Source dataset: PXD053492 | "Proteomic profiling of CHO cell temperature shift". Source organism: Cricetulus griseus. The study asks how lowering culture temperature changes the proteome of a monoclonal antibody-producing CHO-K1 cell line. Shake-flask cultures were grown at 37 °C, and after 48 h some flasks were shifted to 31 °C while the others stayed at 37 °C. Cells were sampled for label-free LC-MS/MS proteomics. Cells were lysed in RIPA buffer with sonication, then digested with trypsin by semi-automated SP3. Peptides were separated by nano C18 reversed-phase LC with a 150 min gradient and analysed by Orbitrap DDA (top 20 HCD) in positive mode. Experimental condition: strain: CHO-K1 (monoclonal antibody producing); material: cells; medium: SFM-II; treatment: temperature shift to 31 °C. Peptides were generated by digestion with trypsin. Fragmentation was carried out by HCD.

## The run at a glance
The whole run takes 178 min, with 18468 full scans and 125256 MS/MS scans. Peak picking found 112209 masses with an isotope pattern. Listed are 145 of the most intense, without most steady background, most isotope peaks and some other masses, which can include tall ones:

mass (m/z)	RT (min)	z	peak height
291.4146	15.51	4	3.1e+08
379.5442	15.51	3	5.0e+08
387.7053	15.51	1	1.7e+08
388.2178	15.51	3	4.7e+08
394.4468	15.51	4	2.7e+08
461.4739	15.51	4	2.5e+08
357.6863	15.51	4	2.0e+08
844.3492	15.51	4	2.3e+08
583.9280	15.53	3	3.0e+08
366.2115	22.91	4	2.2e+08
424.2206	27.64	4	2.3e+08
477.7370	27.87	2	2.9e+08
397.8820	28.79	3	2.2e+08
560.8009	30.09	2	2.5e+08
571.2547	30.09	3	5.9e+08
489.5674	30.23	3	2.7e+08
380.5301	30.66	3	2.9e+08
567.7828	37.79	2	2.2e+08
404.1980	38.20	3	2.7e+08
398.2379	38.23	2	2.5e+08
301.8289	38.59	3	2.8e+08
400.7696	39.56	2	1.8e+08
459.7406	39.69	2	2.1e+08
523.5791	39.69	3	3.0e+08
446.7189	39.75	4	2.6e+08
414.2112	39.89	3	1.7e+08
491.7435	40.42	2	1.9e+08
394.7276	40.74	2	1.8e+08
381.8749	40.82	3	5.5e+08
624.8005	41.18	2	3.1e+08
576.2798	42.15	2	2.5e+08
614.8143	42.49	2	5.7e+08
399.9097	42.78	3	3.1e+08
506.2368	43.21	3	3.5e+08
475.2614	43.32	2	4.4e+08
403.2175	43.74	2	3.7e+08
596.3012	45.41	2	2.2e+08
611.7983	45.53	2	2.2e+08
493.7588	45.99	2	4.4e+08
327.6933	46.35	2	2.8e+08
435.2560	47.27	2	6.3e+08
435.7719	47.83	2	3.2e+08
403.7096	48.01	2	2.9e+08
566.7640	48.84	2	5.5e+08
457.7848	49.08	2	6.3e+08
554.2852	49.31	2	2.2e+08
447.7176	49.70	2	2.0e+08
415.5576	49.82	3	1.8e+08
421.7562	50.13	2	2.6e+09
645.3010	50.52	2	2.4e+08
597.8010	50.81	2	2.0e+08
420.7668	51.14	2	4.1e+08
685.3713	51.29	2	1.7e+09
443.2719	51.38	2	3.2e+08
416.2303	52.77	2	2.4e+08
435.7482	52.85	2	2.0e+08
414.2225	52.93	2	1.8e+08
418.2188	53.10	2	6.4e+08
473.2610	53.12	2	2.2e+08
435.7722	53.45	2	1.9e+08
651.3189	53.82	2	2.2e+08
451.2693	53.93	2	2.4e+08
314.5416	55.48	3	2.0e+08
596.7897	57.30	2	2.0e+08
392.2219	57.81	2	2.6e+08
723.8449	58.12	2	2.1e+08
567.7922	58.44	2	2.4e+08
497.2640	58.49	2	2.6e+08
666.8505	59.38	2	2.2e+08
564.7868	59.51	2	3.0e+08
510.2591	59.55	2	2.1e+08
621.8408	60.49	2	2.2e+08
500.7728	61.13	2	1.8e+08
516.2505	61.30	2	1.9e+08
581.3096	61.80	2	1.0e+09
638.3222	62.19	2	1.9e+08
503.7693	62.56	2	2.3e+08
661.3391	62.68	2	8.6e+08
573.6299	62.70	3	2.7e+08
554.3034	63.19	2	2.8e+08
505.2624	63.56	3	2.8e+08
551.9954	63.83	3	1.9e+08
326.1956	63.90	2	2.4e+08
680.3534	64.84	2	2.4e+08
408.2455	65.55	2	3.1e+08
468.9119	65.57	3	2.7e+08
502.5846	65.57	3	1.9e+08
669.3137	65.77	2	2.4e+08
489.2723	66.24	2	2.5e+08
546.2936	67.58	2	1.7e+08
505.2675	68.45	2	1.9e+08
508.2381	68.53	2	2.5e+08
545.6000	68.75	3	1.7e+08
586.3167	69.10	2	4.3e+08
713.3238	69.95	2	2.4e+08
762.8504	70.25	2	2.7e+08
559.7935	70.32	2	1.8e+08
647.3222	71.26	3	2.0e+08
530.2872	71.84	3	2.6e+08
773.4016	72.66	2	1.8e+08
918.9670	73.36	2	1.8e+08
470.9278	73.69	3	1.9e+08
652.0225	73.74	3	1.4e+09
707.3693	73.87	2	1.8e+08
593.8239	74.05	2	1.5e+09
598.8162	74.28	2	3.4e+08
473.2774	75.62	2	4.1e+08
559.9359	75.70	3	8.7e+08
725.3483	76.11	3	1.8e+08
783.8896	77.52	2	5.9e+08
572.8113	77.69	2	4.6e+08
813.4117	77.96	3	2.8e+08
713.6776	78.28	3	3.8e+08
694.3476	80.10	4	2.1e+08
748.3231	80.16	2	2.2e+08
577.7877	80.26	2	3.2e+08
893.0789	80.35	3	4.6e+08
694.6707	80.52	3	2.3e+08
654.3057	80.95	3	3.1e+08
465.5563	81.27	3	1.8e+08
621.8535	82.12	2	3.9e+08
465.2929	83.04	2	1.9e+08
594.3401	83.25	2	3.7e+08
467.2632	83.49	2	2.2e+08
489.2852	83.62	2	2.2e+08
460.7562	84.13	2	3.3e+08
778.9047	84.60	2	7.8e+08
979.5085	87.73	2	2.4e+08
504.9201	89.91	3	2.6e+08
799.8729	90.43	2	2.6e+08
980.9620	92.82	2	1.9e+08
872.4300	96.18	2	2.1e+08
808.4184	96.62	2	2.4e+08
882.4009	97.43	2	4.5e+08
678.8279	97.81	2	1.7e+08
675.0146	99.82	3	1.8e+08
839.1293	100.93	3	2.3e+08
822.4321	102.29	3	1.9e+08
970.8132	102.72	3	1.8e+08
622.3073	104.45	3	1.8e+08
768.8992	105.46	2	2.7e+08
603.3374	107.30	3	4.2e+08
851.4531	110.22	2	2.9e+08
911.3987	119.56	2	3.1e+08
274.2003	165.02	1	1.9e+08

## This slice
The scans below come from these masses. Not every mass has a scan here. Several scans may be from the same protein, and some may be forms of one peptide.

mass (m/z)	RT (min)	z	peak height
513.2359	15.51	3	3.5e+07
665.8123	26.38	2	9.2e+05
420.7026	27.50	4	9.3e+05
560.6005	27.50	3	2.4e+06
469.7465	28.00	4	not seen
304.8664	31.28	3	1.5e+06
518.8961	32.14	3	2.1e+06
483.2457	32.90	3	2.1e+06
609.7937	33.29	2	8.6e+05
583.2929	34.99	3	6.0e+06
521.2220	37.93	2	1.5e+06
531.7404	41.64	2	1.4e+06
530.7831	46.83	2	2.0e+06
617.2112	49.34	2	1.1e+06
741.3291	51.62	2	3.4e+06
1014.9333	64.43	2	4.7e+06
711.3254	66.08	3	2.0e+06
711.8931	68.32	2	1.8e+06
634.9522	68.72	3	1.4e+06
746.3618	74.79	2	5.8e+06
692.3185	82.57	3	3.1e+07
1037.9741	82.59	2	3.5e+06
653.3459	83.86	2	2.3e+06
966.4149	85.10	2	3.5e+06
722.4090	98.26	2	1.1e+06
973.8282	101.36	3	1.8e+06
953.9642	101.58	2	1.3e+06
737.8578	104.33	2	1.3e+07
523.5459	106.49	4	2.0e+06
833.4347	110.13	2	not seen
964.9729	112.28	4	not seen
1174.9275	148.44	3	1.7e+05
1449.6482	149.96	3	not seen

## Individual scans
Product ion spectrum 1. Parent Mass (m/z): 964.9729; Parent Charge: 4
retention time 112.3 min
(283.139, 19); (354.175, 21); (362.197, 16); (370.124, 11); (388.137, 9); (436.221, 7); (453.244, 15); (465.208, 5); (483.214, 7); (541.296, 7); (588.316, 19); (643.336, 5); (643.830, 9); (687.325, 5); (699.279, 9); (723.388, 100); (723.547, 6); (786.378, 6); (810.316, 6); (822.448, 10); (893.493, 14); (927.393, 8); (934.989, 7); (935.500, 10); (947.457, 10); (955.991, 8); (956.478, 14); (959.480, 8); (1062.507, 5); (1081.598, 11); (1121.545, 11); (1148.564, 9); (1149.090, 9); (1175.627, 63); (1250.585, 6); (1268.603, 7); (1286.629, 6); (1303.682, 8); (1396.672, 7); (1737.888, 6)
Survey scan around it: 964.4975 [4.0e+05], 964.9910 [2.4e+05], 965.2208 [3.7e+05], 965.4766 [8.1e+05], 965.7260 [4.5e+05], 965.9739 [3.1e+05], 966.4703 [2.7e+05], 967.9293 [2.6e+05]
Peak assignments:
ion	m/z
y7+	723.388
y12+	1175.627
int(PGQA)	354.175
y12++	588.316
int(QPG)	283.139
y7++	362.197
int(PGQAV)	453.244
y9+	893.493
b3-H2O+	370.124
y8+	822.448
b6-H2O+	699.279
y13-NH3++	643.830
b3+	388.137
b8-H2O+	927.393
y13+	1303.682
y13-H2O++	643.336
int(PTHE)	465.208
Proposed sequence: EEELDTEVLEVFQPTHEWQTLQPGQAVPAGSHVR, low

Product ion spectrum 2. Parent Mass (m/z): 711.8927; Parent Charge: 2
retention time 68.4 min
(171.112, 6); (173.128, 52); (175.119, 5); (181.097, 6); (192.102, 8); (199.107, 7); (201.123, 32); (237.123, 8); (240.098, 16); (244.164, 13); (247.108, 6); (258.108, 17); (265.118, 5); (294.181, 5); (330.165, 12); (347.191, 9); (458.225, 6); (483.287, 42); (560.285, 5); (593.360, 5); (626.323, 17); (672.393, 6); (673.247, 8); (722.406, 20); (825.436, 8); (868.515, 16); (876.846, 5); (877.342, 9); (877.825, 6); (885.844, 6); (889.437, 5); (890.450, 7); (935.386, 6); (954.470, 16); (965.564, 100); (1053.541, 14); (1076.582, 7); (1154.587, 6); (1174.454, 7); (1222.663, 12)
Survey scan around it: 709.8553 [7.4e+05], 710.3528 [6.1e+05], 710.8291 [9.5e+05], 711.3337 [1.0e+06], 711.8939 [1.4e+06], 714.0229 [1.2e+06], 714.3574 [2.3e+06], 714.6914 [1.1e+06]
Peak assignments:
ion	m/z
y9+	965.564
a2+	173.128
y9++	483.287
b2+	201.123
int(EQ)	258.108
int(EQ-H2O)	240.098
y8+	868.515
y2+	244.164
b3+	330.165
y11+	1222.663
y10-NH3+	1076.582
b4+	458.225
y6+	672.393
int(PPV)	294.181
Proposed sequence: TVEQPPVSVIEPK, very high
Likely interfering peptide: GNPTVEVDLYTSK (2+), giving y7+ 825.436, y8+ 954.470, y9+ 1053.541, y10+ 1154.587

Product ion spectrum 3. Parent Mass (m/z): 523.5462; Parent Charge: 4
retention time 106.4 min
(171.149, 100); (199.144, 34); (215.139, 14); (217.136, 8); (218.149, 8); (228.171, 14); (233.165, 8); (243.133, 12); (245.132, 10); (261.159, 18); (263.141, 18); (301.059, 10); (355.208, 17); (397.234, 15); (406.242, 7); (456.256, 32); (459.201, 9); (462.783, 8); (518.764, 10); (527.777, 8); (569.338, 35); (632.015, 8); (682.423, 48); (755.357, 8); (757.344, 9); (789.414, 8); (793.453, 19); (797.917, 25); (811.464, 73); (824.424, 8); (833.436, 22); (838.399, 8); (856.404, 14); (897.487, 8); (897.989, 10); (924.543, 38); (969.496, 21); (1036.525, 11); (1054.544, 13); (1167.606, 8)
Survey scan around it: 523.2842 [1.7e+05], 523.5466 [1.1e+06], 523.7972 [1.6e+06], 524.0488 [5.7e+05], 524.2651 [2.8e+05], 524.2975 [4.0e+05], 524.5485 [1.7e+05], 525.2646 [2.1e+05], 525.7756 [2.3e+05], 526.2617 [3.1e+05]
Peak assignments:
ion	m/z
a2+	171.149
y7+	811.464
y6+	682.423
y8+	924.543
y5+	569.338
b2+	199.144
y4+	456.256
y14++	797.917
y15++	833.436
y7-H2O+	793.453
y3+	355.208
y7-H2O++	397.234
int(TL)	215.139
int(VK)	228.171
b10+	1054.544
int(IE)	243.133
b10-H2O+	1036.525
b10-H2O++	518.764
y16++ isotope	897.989
b10++	527.777
y15-H2O++	824.424
y2+	218.149
y8++	462.783
y16++	897.487
b11+	1167.606
y14-NH3++	789.414
y7++	406.242
Proposed sequence: VVVKAPDEDTLIELLTHAK, very high

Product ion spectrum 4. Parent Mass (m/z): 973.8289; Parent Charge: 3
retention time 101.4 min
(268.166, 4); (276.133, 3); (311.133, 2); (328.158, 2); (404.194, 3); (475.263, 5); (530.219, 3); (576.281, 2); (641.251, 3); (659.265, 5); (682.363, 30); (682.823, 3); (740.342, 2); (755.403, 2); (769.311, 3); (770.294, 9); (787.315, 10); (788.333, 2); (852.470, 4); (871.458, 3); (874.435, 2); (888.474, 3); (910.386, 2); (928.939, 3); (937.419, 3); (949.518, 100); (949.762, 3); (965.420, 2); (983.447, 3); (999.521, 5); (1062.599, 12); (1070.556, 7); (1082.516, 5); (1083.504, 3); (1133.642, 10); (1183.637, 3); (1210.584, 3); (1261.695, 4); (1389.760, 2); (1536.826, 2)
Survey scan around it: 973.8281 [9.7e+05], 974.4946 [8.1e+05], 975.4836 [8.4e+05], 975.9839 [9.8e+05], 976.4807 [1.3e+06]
Peak assignments:
ion	m/z
y10+	949.518
y7+	682.363
y11+	1062.599
b7+	787.315
y12+	1133.642
b7-NH3+	770.294
b6+	659.265
y10++	475.263
b10+	1082.516
y13+	1261.695
int(PAV)	268.166
y9+	852.470
b5+	530.219
b9+	983.447
b6-H2O+	641.251
b7-H2O+	769.311
int(FQ)	276.133
int(FQQ)	404.194
b11+	1210.584
b9-H2O+	965.420
y15+	1536.826
y14+	1389.760
int(QQA)	328.158
Proposed sequence: AQDNTEQPVVQTAFQQALPAVPQAGGPR via the M+1 peak, very high

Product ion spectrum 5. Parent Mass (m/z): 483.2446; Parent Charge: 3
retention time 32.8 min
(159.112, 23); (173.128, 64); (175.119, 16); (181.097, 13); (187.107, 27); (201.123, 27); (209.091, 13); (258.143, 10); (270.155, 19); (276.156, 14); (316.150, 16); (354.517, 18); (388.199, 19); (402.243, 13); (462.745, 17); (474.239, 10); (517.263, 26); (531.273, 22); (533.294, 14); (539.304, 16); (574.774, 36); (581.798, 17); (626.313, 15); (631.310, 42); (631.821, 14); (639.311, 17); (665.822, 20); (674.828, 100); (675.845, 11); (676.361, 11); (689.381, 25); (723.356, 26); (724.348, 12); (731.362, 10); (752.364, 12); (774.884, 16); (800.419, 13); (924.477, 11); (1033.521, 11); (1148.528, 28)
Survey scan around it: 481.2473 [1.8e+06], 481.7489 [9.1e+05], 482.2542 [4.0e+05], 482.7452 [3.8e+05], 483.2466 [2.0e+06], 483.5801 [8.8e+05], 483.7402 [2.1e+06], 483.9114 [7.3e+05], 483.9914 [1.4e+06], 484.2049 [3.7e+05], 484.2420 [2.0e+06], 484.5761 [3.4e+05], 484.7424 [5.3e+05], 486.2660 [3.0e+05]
Peak assignments:
ion	m/z
y12++	674.828
int(SL-CO)	173.128
y11++	631.310
y10++	574.774
y10+	1148.528
b2+	187.107
int(SL)	201.123
y9++	517.263
y6+	689.381
a2+	159.112
y12-H2O++	665.822
int(SLD)	316.150
y4+	533.294
y2+	276.156
y7-NH3+	800.419
y9+	1033.521
y2-H2O+	258.143
Proposed sequence: VSLDSEQGVKEEK, very high
Likely interfering peptide: QPGTSLADTHTFHHQVR (4+), giving y1+ 175.119, y3+ 402.243, y4+ 539.304, y5+ 676.361, y7+ 924.477

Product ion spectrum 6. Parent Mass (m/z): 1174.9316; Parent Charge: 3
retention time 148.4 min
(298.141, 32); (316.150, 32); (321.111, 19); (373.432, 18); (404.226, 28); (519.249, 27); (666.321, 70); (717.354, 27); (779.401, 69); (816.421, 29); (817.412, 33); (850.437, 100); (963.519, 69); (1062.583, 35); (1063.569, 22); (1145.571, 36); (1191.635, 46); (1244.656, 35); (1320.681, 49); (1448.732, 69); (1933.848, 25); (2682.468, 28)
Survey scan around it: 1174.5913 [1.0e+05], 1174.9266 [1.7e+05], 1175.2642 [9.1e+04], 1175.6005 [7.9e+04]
Peak assignments:
ion	m/z
y7+	850.437
y5+	666.321
y6+	779.401
y8+	963.519
y12+	1448.732
y11+	1320.681
y10+	1191.635
b10+	1145.571
b11+	1244.656
y9+	1062.583
b7+	817.412
b3-H2O+	298.141
b3+	316.150
y3+	404.226
int(PQYSQL)	717.354
y4+	519.249
Proposed sequence: VSEIPQYSQLVLNVC[Carbamidomethyl]ETLQEEVIALFDQTR via the M+1 peak, high

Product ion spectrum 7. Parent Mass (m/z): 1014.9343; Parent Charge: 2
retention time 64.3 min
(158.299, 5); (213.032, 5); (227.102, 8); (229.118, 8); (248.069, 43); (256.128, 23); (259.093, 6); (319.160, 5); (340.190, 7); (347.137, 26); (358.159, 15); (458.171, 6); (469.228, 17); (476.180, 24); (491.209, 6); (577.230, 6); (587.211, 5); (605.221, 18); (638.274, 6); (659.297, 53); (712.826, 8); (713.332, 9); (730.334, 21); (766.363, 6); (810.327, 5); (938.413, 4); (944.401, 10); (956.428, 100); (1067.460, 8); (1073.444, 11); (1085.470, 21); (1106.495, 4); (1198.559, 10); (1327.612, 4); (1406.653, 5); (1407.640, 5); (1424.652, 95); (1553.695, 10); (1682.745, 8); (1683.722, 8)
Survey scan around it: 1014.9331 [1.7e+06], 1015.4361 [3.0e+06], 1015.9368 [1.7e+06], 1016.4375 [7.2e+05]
Peak assignments:
ion	m/z
y10+	956.428
y14+	1424.652
y7+	659.297
b2+	248.069
b3+	347.137
b4+	476.180
y11+	1085.470
y8+	730.334
b5+	605.221
int(EPEL)	469.228
int(VEE)	358.159
b9+	1073.444
y12+	1198.559
y15+	1553.695
b8+	944.401
y14++ isotope	713.332
y14++	712.826
int(EP)	227.102
y16+	1682.745
y11-H2O+	1067.460
int(VE)	229.118
y5+	491.209
int(EE)	259.093
a5+	577.230
b4-H2O+	458.171
y3+	319.160
b5-H2O+	587.211
y10-H2O+	938.413
Proposed sequence: SC[Carbamidomethyl]VEEPELEPEAPAGDGDK, very high

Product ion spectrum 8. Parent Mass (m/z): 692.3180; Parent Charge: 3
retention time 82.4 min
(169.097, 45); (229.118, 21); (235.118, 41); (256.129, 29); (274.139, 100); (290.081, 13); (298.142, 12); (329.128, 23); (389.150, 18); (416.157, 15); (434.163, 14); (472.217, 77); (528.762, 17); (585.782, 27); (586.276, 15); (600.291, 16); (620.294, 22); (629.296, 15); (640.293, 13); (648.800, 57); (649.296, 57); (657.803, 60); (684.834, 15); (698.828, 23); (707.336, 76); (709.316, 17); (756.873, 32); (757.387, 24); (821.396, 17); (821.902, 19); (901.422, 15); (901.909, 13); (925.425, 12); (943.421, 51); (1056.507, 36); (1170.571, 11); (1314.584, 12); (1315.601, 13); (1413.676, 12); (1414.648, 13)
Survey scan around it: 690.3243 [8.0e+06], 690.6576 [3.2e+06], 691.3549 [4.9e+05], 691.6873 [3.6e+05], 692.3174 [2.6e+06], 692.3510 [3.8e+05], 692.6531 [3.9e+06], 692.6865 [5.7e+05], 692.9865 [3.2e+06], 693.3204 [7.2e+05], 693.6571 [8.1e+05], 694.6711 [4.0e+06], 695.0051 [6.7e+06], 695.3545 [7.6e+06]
Peak assignments:
ion	m/z
y3+	274.139
b8++	472.217
b13++	707.336
b12++	657.803
b12-NH3++	649.296
b12-H2O++	648.800
b8+	943.421
int(PA)	169.097
b2+	235.118
b9+	1056.507
b14++	756.873
y3-H2O+	256.129
b10++	585.782
int(C[Carbamidomethyl]PA)	329.128
b13-NH3++	698.828
b11-H2O++	620.294
int(DI)	229.118
b15++ isotope	821.902
int(VEC[Carbamidomethyl])	389.150
b9++	528.762
b15++	821.396
b5+	600.291
b11++	629.296
y4-H2O+	416.157
b16++	901.422
y4+	434.163
int(EC[Carbamidomethyl])	290.081
b8-H2O+	925.425
b13+	1413.676
b12+	1314.584
b10+	1170.571
Proposed sequence: HPHDIIDDINSGVVEC[Carbamidomethyl]PAS, very high

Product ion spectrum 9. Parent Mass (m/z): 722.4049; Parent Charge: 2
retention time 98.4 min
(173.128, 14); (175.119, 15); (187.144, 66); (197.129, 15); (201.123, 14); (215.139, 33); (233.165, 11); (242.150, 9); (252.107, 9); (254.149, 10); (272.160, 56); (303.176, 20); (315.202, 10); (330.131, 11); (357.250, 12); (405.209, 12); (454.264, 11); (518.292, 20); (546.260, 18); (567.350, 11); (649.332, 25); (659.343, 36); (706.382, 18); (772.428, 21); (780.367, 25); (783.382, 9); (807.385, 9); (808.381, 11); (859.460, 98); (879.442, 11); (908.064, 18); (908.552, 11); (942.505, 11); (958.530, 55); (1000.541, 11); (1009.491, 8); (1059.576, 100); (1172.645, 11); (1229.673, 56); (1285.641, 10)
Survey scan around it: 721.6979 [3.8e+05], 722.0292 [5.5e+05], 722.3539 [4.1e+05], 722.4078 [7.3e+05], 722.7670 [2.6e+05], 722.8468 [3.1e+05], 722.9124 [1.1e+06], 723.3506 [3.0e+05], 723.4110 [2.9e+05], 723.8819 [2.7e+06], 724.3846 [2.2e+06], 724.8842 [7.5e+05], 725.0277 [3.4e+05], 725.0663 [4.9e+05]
Peak assignments:
ion	m/z
y10+	1059.576
y8+	859.460
a2+	187.144
y12+	1229.673
b3+	272.160
y9+	958.530
y6+	659.343
b2+	215.139
y7+	772.428
y3+	303.176
y5+	546.260
y1+	175.119
b2-H2O+	197.129
int(TV-CO)	173.128
int(TV)	201.123
b6-H2O+	567.350
y11+	1172.645
b3-H2O+	254.149
int(IQ)	242.150
Proposed sequence: TLGLTVSLIQDAGR, high
Likely interfering peptide: KLPVFPTQDEEVMMLTER (3+), giving y3+ 405.209, y4+ 518.292, y5+ 649.332, y6+ 780.367, y7+ 879.442

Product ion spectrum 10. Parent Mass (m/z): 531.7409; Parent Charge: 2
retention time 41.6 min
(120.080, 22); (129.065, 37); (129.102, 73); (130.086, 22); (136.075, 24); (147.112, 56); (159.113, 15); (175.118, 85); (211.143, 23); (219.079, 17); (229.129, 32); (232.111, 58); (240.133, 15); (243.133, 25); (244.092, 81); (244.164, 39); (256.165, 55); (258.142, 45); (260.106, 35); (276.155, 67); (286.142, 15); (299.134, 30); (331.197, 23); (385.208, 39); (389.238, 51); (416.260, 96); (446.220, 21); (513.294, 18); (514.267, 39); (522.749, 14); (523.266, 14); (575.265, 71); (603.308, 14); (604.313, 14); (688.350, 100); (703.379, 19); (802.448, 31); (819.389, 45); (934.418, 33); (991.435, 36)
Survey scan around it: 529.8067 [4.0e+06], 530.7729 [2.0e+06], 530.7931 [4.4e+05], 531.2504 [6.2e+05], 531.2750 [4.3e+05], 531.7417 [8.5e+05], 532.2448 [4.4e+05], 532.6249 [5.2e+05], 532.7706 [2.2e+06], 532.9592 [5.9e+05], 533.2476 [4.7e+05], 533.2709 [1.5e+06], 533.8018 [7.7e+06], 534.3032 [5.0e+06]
Peak assignments:
ion	m/z
y6+	688.350
b3+	244.092
y1-H2O+	129.102
y5+	575.265
y1+	147.112
y7+	819.389
y2+	244.164
b2+	129.065
y9+	991.435
y8+	934.418
y3+	331.197
y1-NH3+	130.086
y4+	446.220
Proposed sequence: AGDMLEDSPK, very high

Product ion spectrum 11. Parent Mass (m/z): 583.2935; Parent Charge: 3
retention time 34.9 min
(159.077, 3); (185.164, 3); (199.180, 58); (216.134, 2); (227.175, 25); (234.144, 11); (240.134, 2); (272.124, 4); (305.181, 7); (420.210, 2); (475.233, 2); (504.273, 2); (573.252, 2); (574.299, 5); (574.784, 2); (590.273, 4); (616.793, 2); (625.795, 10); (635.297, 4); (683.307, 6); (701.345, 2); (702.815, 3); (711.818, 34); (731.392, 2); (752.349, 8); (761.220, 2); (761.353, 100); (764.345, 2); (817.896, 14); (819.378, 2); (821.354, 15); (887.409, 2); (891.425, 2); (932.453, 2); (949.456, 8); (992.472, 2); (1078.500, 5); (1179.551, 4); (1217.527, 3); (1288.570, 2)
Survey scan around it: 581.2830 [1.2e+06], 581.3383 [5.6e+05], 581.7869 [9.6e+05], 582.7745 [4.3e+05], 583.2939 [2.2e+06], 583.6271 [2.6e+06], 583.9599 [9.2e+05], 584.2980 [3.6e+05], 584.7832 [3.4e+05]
Peak assignments:
ion	m/z
y15++	761.353
a2+	199.180
y14++	711.818
b2+	227.175
y8+	821.354
y16++	817.896
y2+	234.144
y12++	625.795
y9+	949.456
y15-H2O++	752.349
y3+	305.181
y13++	683.307
y10+	1078.500
y6+	635.297
y11++	590.273
y11+	1179.551
int(VGD)	272.124
y14-H2O++	702.815
int(AS)	159.077
y4+	420.210
y9++	475.233
y12-H2O++	616.793
y7+	764.345
y2-H2O+	216.134
Proposed sequence: IIVGDATEKGESQDASK, very high

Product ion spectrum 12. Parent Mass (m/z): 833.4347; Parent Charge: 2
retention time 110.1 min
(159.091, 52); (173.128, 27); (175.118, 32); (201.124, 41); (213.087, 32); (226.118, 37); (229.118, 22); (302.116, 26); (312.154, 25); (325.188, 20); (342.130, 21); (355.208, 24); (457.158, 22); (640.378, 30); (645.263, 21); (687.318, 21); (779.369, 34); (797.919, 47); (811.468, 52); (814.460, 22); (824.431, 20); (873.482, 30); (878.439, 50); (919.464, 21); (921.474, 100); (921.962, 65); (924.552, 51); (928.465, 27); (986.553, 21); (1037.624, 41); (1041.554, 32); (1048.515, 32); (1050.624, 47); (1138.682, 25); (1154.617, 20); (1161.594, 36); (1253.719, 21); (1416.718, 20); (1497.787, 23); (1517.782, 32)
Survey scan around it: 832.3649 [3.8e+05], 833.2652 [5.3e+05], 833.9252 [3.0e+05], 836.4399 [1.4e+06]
Against scan 3, the neutral mass is about 425.30 Da lighter. Shared peaks include scan 3's y3+, y7+, y8+ and y14++.
Peak assignments:
ion	m/z
y7+	811.468
y8+	924.552
y14++	797.919
y2-NH3+	201.124
y10+	1138.682
y3+	355.208
y13+	1497.787
int(PDED)	457.158
y11+	1253.719
int(PDE)	342.130
p-H2O++	824.431
Proposed sequence: APDEDTLIELLTHAK, very high

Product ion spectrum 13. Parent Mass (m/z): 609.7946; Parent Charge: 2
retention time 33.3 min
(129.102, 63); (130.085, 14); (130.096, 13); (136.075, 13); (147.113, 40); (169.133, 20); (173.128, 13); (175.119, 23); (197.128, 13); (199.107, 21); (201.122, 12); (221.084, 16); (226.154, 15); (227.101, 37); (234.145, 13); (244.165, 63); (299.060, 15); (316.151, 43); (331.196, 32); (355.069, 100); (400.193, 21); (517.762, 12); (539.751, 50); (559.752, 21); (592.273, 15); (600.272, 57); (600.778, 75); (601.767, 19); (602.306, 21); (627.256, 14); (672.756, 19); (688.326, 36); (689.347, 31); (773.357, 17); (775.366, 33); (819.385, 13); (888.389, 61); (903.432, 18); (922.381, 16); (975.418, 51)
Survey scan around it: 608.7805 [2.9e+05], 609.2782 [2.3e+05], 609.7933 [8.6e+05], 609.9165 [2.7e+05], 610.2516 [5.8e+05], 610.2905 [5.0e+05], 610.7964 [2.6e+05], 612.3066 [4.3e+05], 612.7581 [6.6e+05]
Relative to scan 10, this peptide measures about 156.11 Da heavier. The peaks in common include that scan's y1+, y2+, y3+ and y7+. Shifted by that mass: scan 10's b3+ to 400.193 (b4+ here).
Peak assignments:
ion	m/z
y2+	244.165
y1-H2O+	129.102
b8+	888.389
b9+	975.418
y1+	147.113
y3+	331.196
b4+	400.193
b7+	773.357
y2-H2O+	226.154
y1-NH3+	130.085
y7+	819.385
Proposed sequence: RAGDMLEDSPK, high

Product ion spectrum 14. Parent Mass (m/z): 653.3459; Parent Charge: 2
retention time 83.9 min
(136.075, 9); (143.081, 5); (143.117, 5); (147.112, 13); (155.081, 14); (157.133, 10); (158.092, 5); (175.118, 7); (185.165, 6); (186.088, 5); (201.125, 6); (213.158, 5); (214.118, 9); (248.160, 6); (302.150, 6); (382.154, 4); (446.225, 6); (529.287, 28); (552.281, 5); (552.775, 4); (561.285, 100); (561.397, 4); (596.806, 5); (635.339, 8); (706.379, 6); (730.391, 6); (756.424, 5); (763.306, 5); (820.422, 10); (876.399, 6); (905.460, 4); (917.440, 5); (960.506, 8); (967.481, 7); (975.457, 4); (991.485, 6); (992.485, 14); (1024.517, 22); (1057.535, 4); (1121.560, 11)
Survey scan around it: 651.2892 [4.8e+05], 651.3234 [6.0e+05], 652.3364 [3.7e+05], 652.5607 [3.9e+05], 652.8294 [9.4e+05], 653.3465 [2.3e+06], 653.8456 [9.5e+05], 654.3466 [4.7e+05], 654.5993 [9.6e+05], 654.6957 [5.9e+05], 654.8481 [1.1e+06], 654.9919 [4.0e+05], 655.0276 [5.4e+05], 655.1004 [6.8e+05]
Peak assignments:
ion	m/z
y10++	561.285
y10-CH4SO++	529.287
y9+	1024.517
int(PG)	155.081
y1+	147.112
y10+	1121.560
y7+	820.422
a2+	157.133
y5+	635.339
y9-CH4SO+	960.506
y8+	967.481
y6+	706.379
int(IV-CO)	185.165
int(PGF)	302.150
int(NA)	186.088
int(IV)	213.158
y10-H2O++	552.281
y11++	596.806
y7-CH4SO+	756.424
int(NA-CO)	158.092
y10-NH3++	552.775
Proposed sequence: LAPGFNAEM[Oxidation]IVK, very high

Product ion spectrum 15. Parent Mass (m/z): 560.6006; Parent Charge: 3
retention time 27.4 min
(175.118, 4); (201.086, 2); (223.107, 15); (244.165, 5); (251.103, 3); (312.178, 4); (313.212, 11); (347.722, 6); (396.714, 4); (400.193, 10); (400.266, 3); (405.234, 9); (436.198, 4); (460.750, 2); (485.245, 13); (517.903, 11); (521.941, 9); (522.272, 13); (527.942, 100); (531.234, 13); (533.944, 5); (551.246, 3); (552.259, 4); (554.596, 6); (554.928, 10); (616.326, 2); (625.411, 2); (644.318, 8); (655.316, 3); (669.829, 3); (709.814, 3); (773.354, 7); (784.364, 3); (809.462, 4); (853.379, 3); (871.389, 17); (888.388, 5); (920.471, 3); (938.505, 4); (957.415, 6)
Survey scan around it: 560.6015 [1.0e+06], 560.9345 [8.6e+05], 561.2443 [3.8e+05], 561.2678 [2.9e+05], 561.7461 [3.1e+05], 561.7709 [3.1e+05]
Relative to scan 13, the neutral mass is about 461.21 Da heavier. The peaks in common include that scan's b4+, b7+, b8+ and y2+.
Peak assignments:
ion	m/z
p-H3PO4+++	527.942
b5+	531.234
y5++	313.212
p-NH3+++	554.928
b4+	400.193
y7-H3PO4++	405.234
b6+	644.318
b7+	773.354
y6-H3PO4++	347.722
b9-H3PO4+	957.415
p-H2O+++	554.596
y2+	244.165
b8+	888.388
y7-H3PO4+	809.462
y8-H3PO4+	938.505
b12-H2O++	709.814
y3+	400.266
b12-H3PO4++	669.829
a6+	616.326
y5+	625.411
Proposed sequence: RAGDMLEDS[Phospho]PKRPK, very high

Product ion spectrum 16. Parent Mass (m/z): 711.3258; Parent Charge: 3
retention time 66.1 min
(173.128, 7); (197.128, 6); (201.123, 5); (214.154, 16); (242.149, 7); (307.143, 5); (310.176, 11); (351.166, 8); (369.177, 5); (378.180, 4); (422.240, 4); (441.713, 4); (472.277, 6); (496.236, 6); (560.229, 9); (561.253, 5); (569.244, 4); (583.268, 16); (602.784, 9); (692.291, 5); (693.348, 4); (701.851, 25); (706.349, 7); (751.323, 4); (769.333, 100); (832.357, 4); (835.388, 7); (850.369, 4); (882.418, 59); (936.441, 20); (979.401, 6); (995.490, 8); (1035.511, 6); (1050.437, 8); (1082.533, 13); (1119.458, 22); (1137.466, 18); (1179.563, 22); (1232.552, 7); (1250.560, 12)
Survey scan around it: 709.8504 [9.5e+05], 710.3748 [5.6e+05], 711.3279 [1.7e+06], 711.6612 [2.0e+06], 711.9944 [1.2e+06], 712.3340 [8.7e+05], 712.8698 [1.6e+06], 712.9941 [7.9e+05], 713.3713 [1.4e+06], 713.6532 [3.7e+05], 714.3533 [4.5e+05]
Peak assignments:
ion	m/z
y7+	769.333
y8+	882.418
b11-H2O+	1119.458
b11+	1137.466
y5+	583.268
y10+	1082.533
b12+	1250.560
y2+	310.176
b11-H2O++	560.229
y9+	995.490
b10+	1050.437
b12-H2O+	1232.552
int(SI-CO)	173.128
b9+	979.401
y4+	496.236
int(SI)	201.123
b5+	561.253
b6+	692.291
b8+	850.369
b11++	569.244
y7-H2O+	751.323
y8++	441.713
b8-H2O+	832.357
Proposed sequence: SKDTEMGTEASILGESGEYK, very high

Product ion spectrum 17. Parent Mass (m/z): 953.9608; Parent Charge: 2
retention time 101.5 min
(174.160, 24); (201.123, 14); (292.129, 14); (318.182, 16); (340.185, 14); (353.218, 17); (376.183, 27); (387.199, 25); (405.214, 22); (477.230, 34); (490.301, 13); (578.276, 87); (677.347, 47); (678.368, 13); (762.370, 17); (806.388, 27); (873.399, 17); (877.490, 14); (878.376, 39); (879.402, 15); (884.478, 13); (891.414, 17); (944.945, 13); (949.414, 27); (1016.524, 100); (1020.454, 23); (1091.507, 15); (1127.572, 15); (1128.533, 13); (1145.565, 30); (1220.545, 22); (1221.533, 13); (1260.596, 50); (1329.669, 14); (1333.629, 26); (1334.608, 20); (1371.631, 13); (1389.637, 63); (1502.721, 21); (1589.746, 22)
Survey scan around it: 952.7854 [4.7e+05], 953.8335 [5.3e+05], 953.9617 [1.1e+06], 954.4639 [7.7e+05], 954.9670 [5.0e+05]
Peak assignments:
ion	m/z
y9+	1016.524
y5+	578.276
y12+	1389.637
y11+	1260.596
y6+	677.347
y4+	477.230
y10+	1145.565
y7+	806.388
y3+	376.183
b4-H2O+	387.199
b4+	405.214
y14+	1589.746
y13+	1502.721
b8+	891.414
b7+	762.370
b8-H2O+	873.399
b3+	318.182
int(EPL)	340.185
int(GFS)	292.129
b12+	1329.669
int(SL)	201.123
y12-H2O+	1371.631
y10-NH3+	1128.533
Proposed sequence: LGFSLEDEPLEVTTKDN, very high

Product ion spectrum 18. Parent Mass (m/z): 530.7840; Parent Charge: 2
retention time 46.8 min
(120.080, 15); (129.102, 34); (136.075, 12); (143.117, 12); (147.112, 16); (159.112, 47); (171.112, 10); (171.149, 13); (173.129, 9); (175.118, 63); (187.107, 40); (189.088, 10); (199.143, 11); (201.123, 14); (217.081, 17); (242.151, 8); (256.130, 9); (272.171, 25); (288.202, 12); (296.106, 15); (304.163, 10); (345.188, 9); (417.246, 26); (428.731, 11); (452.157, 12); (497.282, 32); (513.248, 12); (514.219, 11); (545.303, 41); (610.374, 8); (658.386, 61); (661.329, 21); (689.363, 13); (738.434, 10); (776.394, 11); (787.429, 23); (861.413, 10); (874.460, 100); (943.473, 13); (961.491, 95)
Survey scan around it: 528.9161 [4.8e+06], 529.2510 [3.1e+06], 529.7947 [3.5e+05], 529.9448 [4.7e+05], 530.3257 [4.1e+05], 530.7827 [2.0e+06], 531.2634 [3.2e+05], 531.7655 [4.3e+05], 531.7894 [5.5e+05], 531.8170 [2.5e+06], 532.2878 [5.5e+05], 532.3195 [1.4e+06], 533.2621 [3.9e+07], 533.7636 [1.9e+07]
Peak assignments:
ion	m/z
y7+	874.460
y8+	961.491
y1+	175.118
y5+	658.386
a2+	159.112
y4+	545.303
b2+	187.107
y3+	417.246
y6+	787.429
int(SE)	217.081
y8-H2O+	943.473
y7-H2O++	428.731
int(SE-CO)	189.088
y2+	304.163
b3-H2O+	256.130
int(LQ)	242.151
Proposed sequence: VSSELQIER, very high

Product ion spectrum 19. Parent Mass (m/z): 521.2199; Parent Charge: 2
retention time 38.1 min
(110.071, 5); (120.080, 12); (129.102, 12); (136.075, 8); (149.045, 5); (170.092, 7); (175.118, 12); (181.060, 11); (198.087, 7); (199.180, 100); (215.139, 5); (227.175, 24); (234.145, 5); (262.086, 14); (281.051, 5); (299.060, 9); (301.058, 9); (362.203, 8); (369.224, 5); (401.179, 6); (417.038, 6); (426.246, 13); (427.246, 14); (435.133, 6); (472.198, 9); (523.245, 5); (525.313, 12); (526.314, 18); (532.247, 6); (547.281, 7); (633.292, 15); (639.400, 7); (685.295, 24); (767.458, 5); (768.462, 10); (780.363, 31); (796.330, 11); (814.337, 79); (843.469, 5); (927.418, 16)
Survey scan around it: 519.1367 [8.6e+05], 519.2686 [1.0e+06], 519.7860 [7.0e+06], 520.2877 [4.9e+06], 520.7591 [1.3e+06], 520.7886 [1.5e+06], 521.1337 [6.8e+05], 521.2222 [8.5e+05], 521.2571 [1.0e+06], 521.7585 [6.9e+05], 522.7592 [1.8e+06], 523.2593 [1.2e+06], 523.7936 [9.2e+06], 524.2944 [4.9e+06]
Peak assignments:
ion	m/z
y6+	780.363
y5+	633.292
b2+	262.086
immonium F	120.080
y1+	175.118
b2-CH4SO+	198.087
y4+	532.247
y3-NH3+	401.179
Proposed sequence: NM[Oxidation]FTNQDR, very high

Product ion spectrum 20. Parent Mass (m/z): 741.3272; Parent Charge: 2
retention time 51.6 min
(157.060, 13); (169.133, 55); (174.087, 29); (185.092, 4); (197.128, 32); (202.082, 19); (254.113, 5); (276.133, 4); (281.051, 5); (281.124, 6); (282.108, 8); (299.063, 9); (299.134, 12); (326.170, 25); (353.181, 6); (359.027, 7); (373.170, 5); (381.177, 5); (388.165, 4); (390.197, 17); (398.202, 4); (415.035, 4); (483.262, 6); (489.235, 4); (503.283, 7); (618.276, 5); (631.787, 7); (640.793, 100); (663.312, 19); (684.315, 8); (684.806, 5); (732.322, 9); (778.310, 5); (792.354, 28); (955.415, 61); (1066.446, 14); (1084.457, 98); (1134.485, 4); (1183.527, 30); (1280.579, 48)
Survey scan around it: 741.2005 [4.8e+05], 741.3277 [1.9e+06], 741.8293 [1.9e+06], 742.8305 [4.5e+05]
Peak assignments:
ion	m/z
y10++	640.793
y8+	1084.457
y7+	955.415
int(PV-CO)	169.133
y10+	1280.579
int(PV)	197.128
y9+	1183.527
a2+	174.087
y6+	792.354
int(PVE)	326.170
b2+	202.082
y5+	663.312
y3+	390.197
y8-H2O+	1066.446
b3+	299.134
p-H2O++	732.322
b3-NH3+	282.108
y11++	684.315
y4+	503.283
y10-H2O++	631.787
b3-H2O+	281.124
b4-NH3+	381.177
y3-NH3+	373.170
int(PVEYE)	618.276
int(PVEYEC[Carbamidomethyl])	778.310
y6-NH3++	388.165
int(PVEY)	489.235
int(SP)	185.092
b4+	398.202
Proposed sequence: NSPVEYEC[Carbamidomethyl]INEK, very high

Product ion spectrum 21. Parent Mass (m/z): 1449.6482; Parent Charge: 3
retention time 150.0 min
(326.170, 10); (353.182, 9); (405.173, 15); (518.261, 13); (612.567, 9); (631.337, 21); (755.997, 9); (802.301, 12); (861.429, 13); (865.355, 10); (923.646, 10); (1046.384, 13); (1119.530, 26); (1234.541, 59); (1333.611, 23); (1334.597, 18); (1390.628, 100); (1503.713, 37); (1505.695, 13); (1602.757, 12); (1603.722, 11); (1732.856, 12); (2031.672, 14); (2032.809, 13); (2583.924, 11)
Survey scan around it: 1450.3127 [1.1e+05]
Peak assignments:
ion	m/z
y12+	1390.628
y10+	1234.541
y13+	1503.713
y9+	1119.530
y11+	1333.611
y5+	631.337
y3+	405.173
y7+	861.429
b9+	1046.384
y4+	518.261
y14+	1602.757
b7+	802.301
Proposed sequence: DLEEEGEEDEGLEEDAELLTELQEVLGVDEETELLDDR, high

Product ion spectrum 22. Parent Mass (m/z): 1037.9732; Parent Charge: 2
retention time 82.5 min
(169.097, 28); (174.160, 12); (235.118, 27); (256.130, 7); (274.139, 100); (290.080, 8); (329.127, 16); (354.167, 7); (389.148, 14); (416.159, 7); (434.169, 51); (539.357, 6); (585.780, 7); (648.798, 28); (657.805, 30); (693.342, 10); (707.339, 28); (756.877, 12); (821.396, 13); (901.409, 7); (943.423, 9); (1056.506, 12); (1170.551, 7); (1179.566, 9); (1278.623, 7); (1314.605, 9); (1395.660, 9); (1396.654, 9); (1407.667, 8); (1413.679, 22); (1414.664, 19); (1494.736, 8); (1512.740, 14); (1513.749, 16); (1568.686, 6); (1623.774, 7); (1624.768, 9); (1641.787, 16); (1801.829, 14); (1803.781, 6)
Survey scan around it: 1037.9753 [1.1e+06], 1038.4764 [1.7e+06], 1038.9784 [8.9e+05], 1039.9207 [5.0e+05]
The same neutral mass as scan 8, at another charge and at about the same time. Shared peaks include scan 8's b12++, b13+, b13++, b14++, b15++, b16++, y3+ and y4+.
Peak assignments:
ion	m/z
y3+	274.139
y4+	434.169
b12++	657.805
b12-H2O++	648.798
b13++	707.339
int(PA)	169.097
b2+	235.118
b13+	1413.679
int(C[Carbamidomethyl]PA)	329.127
b14+ isotope	1513.749
b15+	1641.787
b16+	1801.829
b14+	1512.740
int(VEC[Carbamidomethyl])	389.148
b15++	821.396
b9+	1056.506
b14++	756.877
b13-NH3+	1396.654
b13-H2O+	1395.660
b15-NH3+	1624.768
b8+	943.423
b12+	1314.605
b14-H2O+	1494.736
int(EC[Carbamidomethyl])	290.080
y3-H2O+	256.130
b3-H2O+	354.167
b10+	1170.551
b15-H2O+	1623.774
b10++	585.780
b16++	901.409
y4-H2O+	416.159
Proposed sequence: HPHDIIDDINSGVVEC[Carbamidomethyl]PAS, very high

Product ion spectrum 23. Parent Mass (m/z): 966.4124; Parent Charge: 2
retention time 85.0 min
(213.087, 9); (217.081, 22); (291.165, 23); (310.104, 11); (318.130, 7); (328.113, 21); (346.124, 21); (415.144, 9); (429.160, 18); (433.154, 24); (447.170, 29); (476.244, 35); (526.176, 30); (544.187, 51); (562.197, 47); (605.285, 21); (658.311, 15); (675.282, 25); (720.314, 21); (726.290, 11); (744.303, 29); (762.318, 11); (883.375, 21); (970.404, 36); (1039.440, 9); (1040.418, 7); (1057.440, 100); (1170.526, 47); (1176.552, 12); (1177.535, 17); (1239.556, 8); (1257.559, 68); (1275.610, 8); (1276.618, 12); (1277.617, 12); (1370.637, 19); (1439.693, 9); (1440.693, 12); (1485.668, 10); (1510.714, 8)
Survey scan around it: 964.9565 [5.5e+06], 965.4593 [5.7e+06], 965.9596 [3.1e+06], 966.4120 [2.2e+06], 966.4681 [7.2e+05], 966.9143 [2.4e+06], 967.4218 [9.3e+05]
Peak assignments:
ion	m/z
y10+	1057.440
y12+	1257.559
b5-H2O+	544.187
y11+	1170.526
b5+	562.197
y9+	970.404
y5+	476.244
b4+	447.170
b7-H2O+	744.303
b6+	675.282
int(TDTD)	433.154
y3+	291.165
int(TD)	217.081
y6+	605.285
y7+	720.314
b3+	346.124
b3-H2O+	328.113
y8+	883.375
y13+	1370.637
b4-H2O+	429.160
b7+	762.318
y14+	1485.668
b2-H2O+	213.087
y10-H2O+	1039.440
y12-H2O+	1239.556
a3+	318.130
y10-NH3+	1040.418
Proposed sequence: [Acetyl]-STDTDLSLSSYDEGQGSK, high

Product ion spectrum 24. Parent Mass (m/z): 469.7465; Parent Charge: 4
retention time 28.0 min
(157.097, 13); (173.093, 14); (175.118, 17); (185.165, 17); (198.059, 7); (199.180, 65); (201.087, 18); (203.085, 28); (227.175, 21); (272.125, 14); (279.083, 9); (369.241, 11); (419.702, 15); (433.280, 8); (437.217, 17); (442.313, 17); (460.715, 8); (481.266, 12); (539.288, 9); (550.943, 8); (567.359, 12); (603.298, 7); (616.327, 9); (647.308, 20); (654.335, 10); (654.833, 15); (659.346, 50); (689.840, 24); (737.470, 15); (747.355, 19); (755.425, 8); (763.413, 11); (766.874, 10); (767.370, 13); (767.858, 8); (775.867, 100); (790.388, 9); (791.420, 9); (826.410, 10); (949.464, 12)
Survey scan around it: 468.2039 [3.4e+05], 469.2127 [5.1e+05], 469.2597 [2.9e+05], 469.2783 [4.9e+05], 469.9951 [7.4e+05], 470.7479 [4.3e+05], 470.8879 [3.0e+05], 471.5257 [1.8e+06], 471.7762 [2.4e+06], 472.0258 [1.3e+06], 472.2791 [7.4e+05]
Compared with scan 11, this peptide measures about 128.10 Da heavier. The peaks in common include that scan's b2+. Shifted by that mass, divided by the ion's charge: that scan's y3+ to 433.280 (y4+ here), y8+ to 949.464 (y9+ here), y9++ to 539.288 (y10++ here), y11++ to 654.335 (y12++ here), y12++ to 689.840 (y13++ here).
Peak assignments:
ion	m/z
y15++	775.867
a2+	199.180
y6-NH3+	659.346
y13++	689.840
b2+	227.175
y14++	747.355
y12++ isotope	654.833
int(VGD)	272.125
int(AT)	173.093
y15-NH3++	767.370
int(VG)	157.097
y9+	949.464
y15-H2O++	766.874
y12++	654.335
y10++	539.288
y4+	433.280
Proposed sequence: IIVGDATEKGESQDASKK, high

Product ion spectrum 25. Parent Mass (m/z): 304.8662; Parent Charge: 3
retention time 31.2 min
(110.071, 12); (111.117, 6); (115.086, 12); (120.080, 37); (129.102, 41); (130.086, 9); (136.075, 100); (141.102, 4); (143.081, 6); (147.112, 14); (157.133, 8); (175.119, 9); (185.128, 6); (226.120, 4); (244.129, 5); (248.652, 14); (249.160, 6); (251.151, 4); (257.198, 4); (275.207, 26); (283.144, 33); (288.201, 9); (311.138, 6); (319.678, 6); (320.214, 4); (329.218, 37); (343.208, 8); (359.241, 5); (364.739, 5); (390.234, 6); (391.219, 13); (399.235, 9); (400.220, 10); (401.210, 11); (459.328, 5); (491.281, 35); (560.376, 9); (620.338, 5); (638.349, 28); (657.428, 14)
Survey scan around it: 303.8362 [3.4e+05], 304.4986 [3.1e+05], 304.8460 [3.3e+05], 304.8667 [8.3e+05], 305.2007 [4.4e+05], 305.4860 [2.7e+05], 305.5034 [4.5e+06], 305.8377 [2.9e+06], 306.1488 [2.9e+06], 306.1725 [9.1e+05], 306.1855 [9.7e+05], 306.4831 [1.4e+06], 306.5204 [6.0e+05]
Peak assignments:
ion	m/z
y1-H2O+	129.102
y6++	329.218
y2+	275.207
y1+	147.112
y6+	657.428
y1-NH3+	130.086
y5+	560.376
a2+	157.133
b2+	185.128
y7++	364.739
y4+	459.328
y6-H2O++	320.214
y2-H2O+	257.198
Proposed sequence: LAAPTALKK, very high

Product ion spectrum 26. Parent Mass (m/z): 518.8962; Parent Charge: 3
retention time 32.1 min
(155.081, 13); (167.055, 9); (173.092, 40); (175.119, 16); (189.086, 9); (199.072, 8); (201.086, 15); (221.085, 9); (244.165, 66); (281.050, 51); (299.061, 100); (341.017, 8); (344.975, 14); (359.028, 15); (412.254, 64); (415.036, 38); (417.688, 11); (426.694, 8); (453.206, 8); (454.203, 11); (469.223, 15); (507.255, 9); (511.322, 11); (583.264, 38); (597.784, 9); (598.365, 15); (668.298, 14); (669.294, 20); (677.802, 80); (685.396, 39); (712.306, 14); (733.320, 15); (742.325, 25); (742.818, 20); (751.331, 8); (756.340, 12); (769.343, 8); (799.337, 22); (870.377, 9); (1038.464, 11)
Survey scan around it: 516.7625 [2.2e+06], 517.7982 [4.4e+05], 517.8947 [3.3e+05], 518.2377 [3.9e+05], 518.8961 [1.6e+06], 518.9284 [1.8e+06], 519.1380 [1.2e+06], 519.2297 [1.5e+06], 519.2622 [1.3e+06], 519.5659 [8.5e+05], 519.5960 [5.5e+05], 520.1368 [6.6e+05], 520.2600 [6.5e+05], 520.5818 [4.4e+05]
Peak assignments:
ion	m/z
y11++	677.802
a2+	173.092
y4+	583.264
y12++	742.325
y6+	799.337
y11-NH3++	669.294
y1+	175.119
b2+	201.086
y3+	469.223
y12-H2O++	733.320
y5+	712.306
b7+	756.340
y9+	1038.464
y10++	597.784
y7+	870.377
Proposed sequence: AEC[Carbamidomethyl]RPAASENYMR, very high
Likely interfering peptide: SQHTVDTTSSVPAPK (3+), giving y2+ 244.165, y4+ 412.254, b4+ 454.203, y5+ 511.322, b6+ 668.298, b7+ 769.343

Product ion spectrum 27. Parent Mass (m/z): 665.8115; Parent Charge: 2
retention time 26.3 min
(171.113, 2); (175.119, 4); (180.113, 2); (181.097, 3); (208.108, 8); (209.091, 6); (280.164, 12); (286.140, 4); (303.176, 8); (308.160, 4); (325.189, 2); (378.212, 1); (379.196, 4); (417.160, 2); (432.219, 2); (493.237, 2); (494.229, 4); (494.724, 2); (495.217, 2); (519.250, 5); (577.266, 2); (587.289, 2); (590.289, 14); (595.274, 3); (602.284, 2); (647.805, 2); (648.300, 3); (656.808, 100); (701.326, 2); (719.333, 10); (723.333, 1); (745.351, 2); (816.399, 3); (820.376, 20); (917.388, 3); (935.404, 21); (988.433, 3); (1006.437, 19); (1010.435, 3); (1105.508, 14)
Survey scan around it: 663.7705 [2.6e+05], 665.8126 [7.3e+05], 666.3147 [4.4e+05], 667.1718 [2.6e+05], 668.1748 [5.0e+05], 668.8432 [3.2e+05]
Peak assignments:
ion	m/z
p-H2O++	656.808
y8+	935.404
y7+	820.376
y9+	1006.437
y10+	1105.508
y5+	590.289
y6+	719.333
b2-H2O+	208.108
y2+	303.176
b2-NH3+	209.091
y4+	519.250
y1+	175.119
b4-NH3+	379.196
int(VAD)	286.140
b3-NH3+	308.160
y8-H2O+	917.388
b10-H2O+	1010.435
b6-NH3+	595.274
y9-H2O+	988.433
y3+	432.219
int(VA)	171.113
b5-H2O+	493.237
y6-H2O+	701.326
y9-H2O++	494.724
b3+	325.189
int(ADTE)	417.160
b7-H2O+	723.333
b4-H2O+	378.212
Proposed sequence: QPVADTEASEQR, very high

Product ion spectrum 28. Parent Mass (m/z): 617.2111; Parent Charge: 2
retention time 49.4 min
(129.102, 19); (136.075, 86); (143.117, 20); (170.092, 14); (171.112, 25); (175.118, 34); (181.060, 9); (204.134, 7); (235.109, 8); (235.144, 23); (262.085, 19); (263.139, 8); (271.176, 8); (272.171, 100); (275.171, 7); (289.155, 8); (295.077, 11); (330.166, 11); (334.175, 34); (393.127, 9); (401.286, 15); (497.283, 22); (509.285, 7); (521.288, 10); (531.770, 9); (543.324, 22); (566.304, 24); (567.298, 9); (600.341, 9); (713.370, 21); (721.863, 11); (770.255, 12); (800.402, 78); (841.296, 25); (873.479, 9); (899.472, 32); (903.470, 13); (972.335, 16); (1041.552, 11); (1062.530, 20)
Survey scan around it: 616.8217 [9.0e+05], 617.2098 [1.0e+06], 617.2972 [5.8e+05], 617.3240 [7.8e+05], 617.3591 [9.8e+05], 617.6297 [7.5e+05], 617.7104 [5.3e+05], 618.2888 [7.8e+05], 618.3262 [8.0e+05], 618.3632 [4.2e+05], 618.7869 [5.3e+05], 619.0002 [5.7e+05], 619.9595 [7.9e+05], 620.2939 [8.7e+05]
Peak assignments: nothing assigned
Proposed sequence: no reliable match
Part of the spectrum fits: VAYVSFGPHAGK (2+), giving b2+ 171.112, y2+ 204.134, y3+ 275.171, b3+ 334.175, y5+ 509.285, y6+ 566.304, y7+ 713.370, y8+ 800.402, y9+ 899.472, y10+ 1062.530

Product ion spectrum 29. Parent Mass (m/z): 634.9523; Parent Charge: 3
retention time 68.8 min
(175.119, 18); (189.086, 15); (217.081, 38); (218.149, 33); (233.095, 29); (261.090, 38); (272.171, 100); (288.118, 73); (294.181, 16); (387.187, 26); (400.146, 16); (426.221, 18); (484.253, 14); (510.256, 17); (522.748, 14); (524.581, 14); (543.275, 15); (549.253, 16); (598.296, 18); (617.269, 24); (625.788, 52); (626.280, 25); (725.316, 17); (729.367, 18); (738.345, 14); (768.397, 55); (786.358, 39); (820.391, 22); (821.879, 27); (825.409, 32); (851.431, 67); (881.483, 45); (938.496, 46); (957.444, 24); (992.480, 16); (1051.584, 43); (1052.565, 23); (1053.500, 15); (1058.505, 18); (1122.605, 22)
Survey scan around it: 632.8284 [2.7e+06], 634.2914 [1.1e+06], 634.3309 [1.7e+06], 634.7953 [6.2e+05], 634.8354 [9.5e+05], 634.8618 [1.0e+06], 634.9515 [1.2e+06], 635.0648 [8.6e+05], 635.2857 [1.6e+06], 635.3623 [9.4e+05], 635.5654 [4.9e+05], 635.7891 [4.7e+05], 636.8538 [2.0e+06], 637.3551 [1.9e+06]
Peak assignments:
ion	m/z
y13++	786.358
b2+	261.090
a2+	233.095
y14++	821.879
y8+	957.444
y7+	820.391
y1+	175.119
y9+	1058.505
Proposed sequence: MEAPTWETHGNLMTER, high

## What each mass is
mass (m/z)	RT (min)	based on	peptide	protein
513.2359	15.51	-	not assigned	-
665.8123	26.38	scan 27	QPVADTEASEQR	Nucleoporin NUP188 (A0A8C2MUP0)
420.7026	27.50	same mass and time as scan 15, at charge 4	RAGDMLEDS[Phospho]PKRPK	Hdgf
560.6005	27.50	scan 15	RAGDMLEDS[Phospho]PKRPK	Hdgf
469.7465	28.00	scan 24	IIVGDATEKGESQDASKK	Rbm17
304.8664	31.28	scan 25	LAAPTALKK	DNA polymerase delta subunit 3 (A0A061IHA4)
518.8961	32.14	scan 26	AEC[Carbamidomethyl]RPAASENYMR	Gtf2f2
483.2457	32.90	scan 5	VSLDSEQGVKEEK	DNA polymerase delta subunit 3 (A0A061IHA4)
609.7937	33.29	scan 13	RAGDMLEDSPK	Hdgf
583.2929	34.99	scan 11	IIVGDATEKGESQDASK	Rbm17
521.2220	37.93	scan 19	NM[Oxidation]FTNQDR	Fkbp9
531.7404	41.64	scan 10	AGDMLEDSPK	Hdgf
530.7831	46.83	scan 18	VSSELQIER	Fkbp9
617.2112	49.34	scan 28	not assigned	-
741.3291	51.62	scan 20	NSPVEYEC[Carbamidomethyl]INEK	Cpne3
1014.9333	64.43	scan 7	SC[Carbamidomethyl]VEEPELEPEAPAGDGDK	Hdgf
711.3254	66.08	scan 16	SKDTEMGTEASILGESGEYK	Ptrh2
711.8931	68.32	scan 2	TVEQPPVSVIEPK	DNA polymerase delta subunit 3 (A0A061IHA4)
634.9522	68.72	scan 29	MEAPTWETHGNLMTER	Nucleoporin NUP188 (A0A8C2MUP0)
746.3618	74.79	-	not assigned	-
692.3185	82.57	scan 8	HPHDIIDDINSGVVEC[Carbamidomethyl]PAS	a variant or close relative of Rpl12
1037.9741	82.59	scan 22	HPHDIIDDINSGVVEC[Carbamidomethyl]PAS	a variant or close relative of Rpl12
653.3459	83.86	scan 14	LAPGFNAEM[Oxidation]IVK	Fkbp9
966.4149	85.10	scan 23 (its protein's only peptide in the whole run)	[Acetyl]-STDTDLSLSSYDEGQGSK	Hypoxia induced protein, domain containing protein (A0A061I779) (rests on one peptide)
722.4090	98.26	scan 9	TLGLTVSLIQDAGR	Ptrh2
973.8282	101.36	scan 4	AQDNTEQPVVQTAFQQALPAVPQAGGPR via the M+1 peak	Cc2d1b
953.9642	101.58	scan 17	LGFSLEDEPLEVTTKDN	Erlin2
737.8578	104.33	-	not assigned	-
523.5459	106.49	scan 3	VVVKAPDEDTLIELLTHAK	Ptrh2
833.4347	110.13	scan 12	APDEDTLIELLTHAK	Ptrh2
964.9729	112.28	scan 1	EEELDTEVLEVFQPTHEWQTLQPGQAVPAGSHVR (uncertain)	Sil1, if the peptide is right
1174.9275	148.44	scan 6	VSEIPQYSQLVLNVC[Carbamidomethyl]ETLQEEVIALFDQTR via the M+1 peak	Nucleoporin NUP188 (A0A8C2MUP0)
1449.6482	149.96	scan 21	DLEEEGEEDEGLEEDAELLTELQEVLGVDEETELLDDR	Cc2d1b

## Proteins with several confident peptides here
- Scans 2, 5 and 25: 3 peptides of DNA polymerase delta subunit 3 (H671_3g8896, A0A061IHA4). These scans cover residues 247-281 of its 499 residues.
- Scans 3, 9, 12 and 16: 4 peptides of Peptidyl-tRNA hydrolase 2, mitochondrial (Ptrh2, A0A9J7GBP1). These scans cover residues 102-121 and 171-203 of its 234 residues.
- Scans 4 and 21: 2 peptides of Coiled-coil and C2 domain-containing protein 1B (Cc2d1b, G3GVZ4). These scans cover residues 88-125 and 137-164 of its 851 residues.
- Scans 6, 27 and 29: 3 peptides of Nucleoporin NUP188 (LOC100753702, A0A8C2MUP0). These scans cover residues 248-263, 1286-1315 and 1611-1622 of its 1826 residues.
- Scans 7, 10, 13 and 15: 4 peptides of Heparin binding growth factor (Hdgf, A0A8C2LZG3). These scans cover residues 107-125 and 157-170 of its 237 residues.
- Scans 11 and 24: 2 peptides of Splicing factor 45 (Rbm17, G3GR69). These scans cover residues 277-294 of its 405 residues.
- Scans 14, 18 and 19: 3 peptides of peptidylprolyl isomerase (Fkbp9, G3HMQ0). These scans cover residues 32-40 and 528-547 of its 570 residues.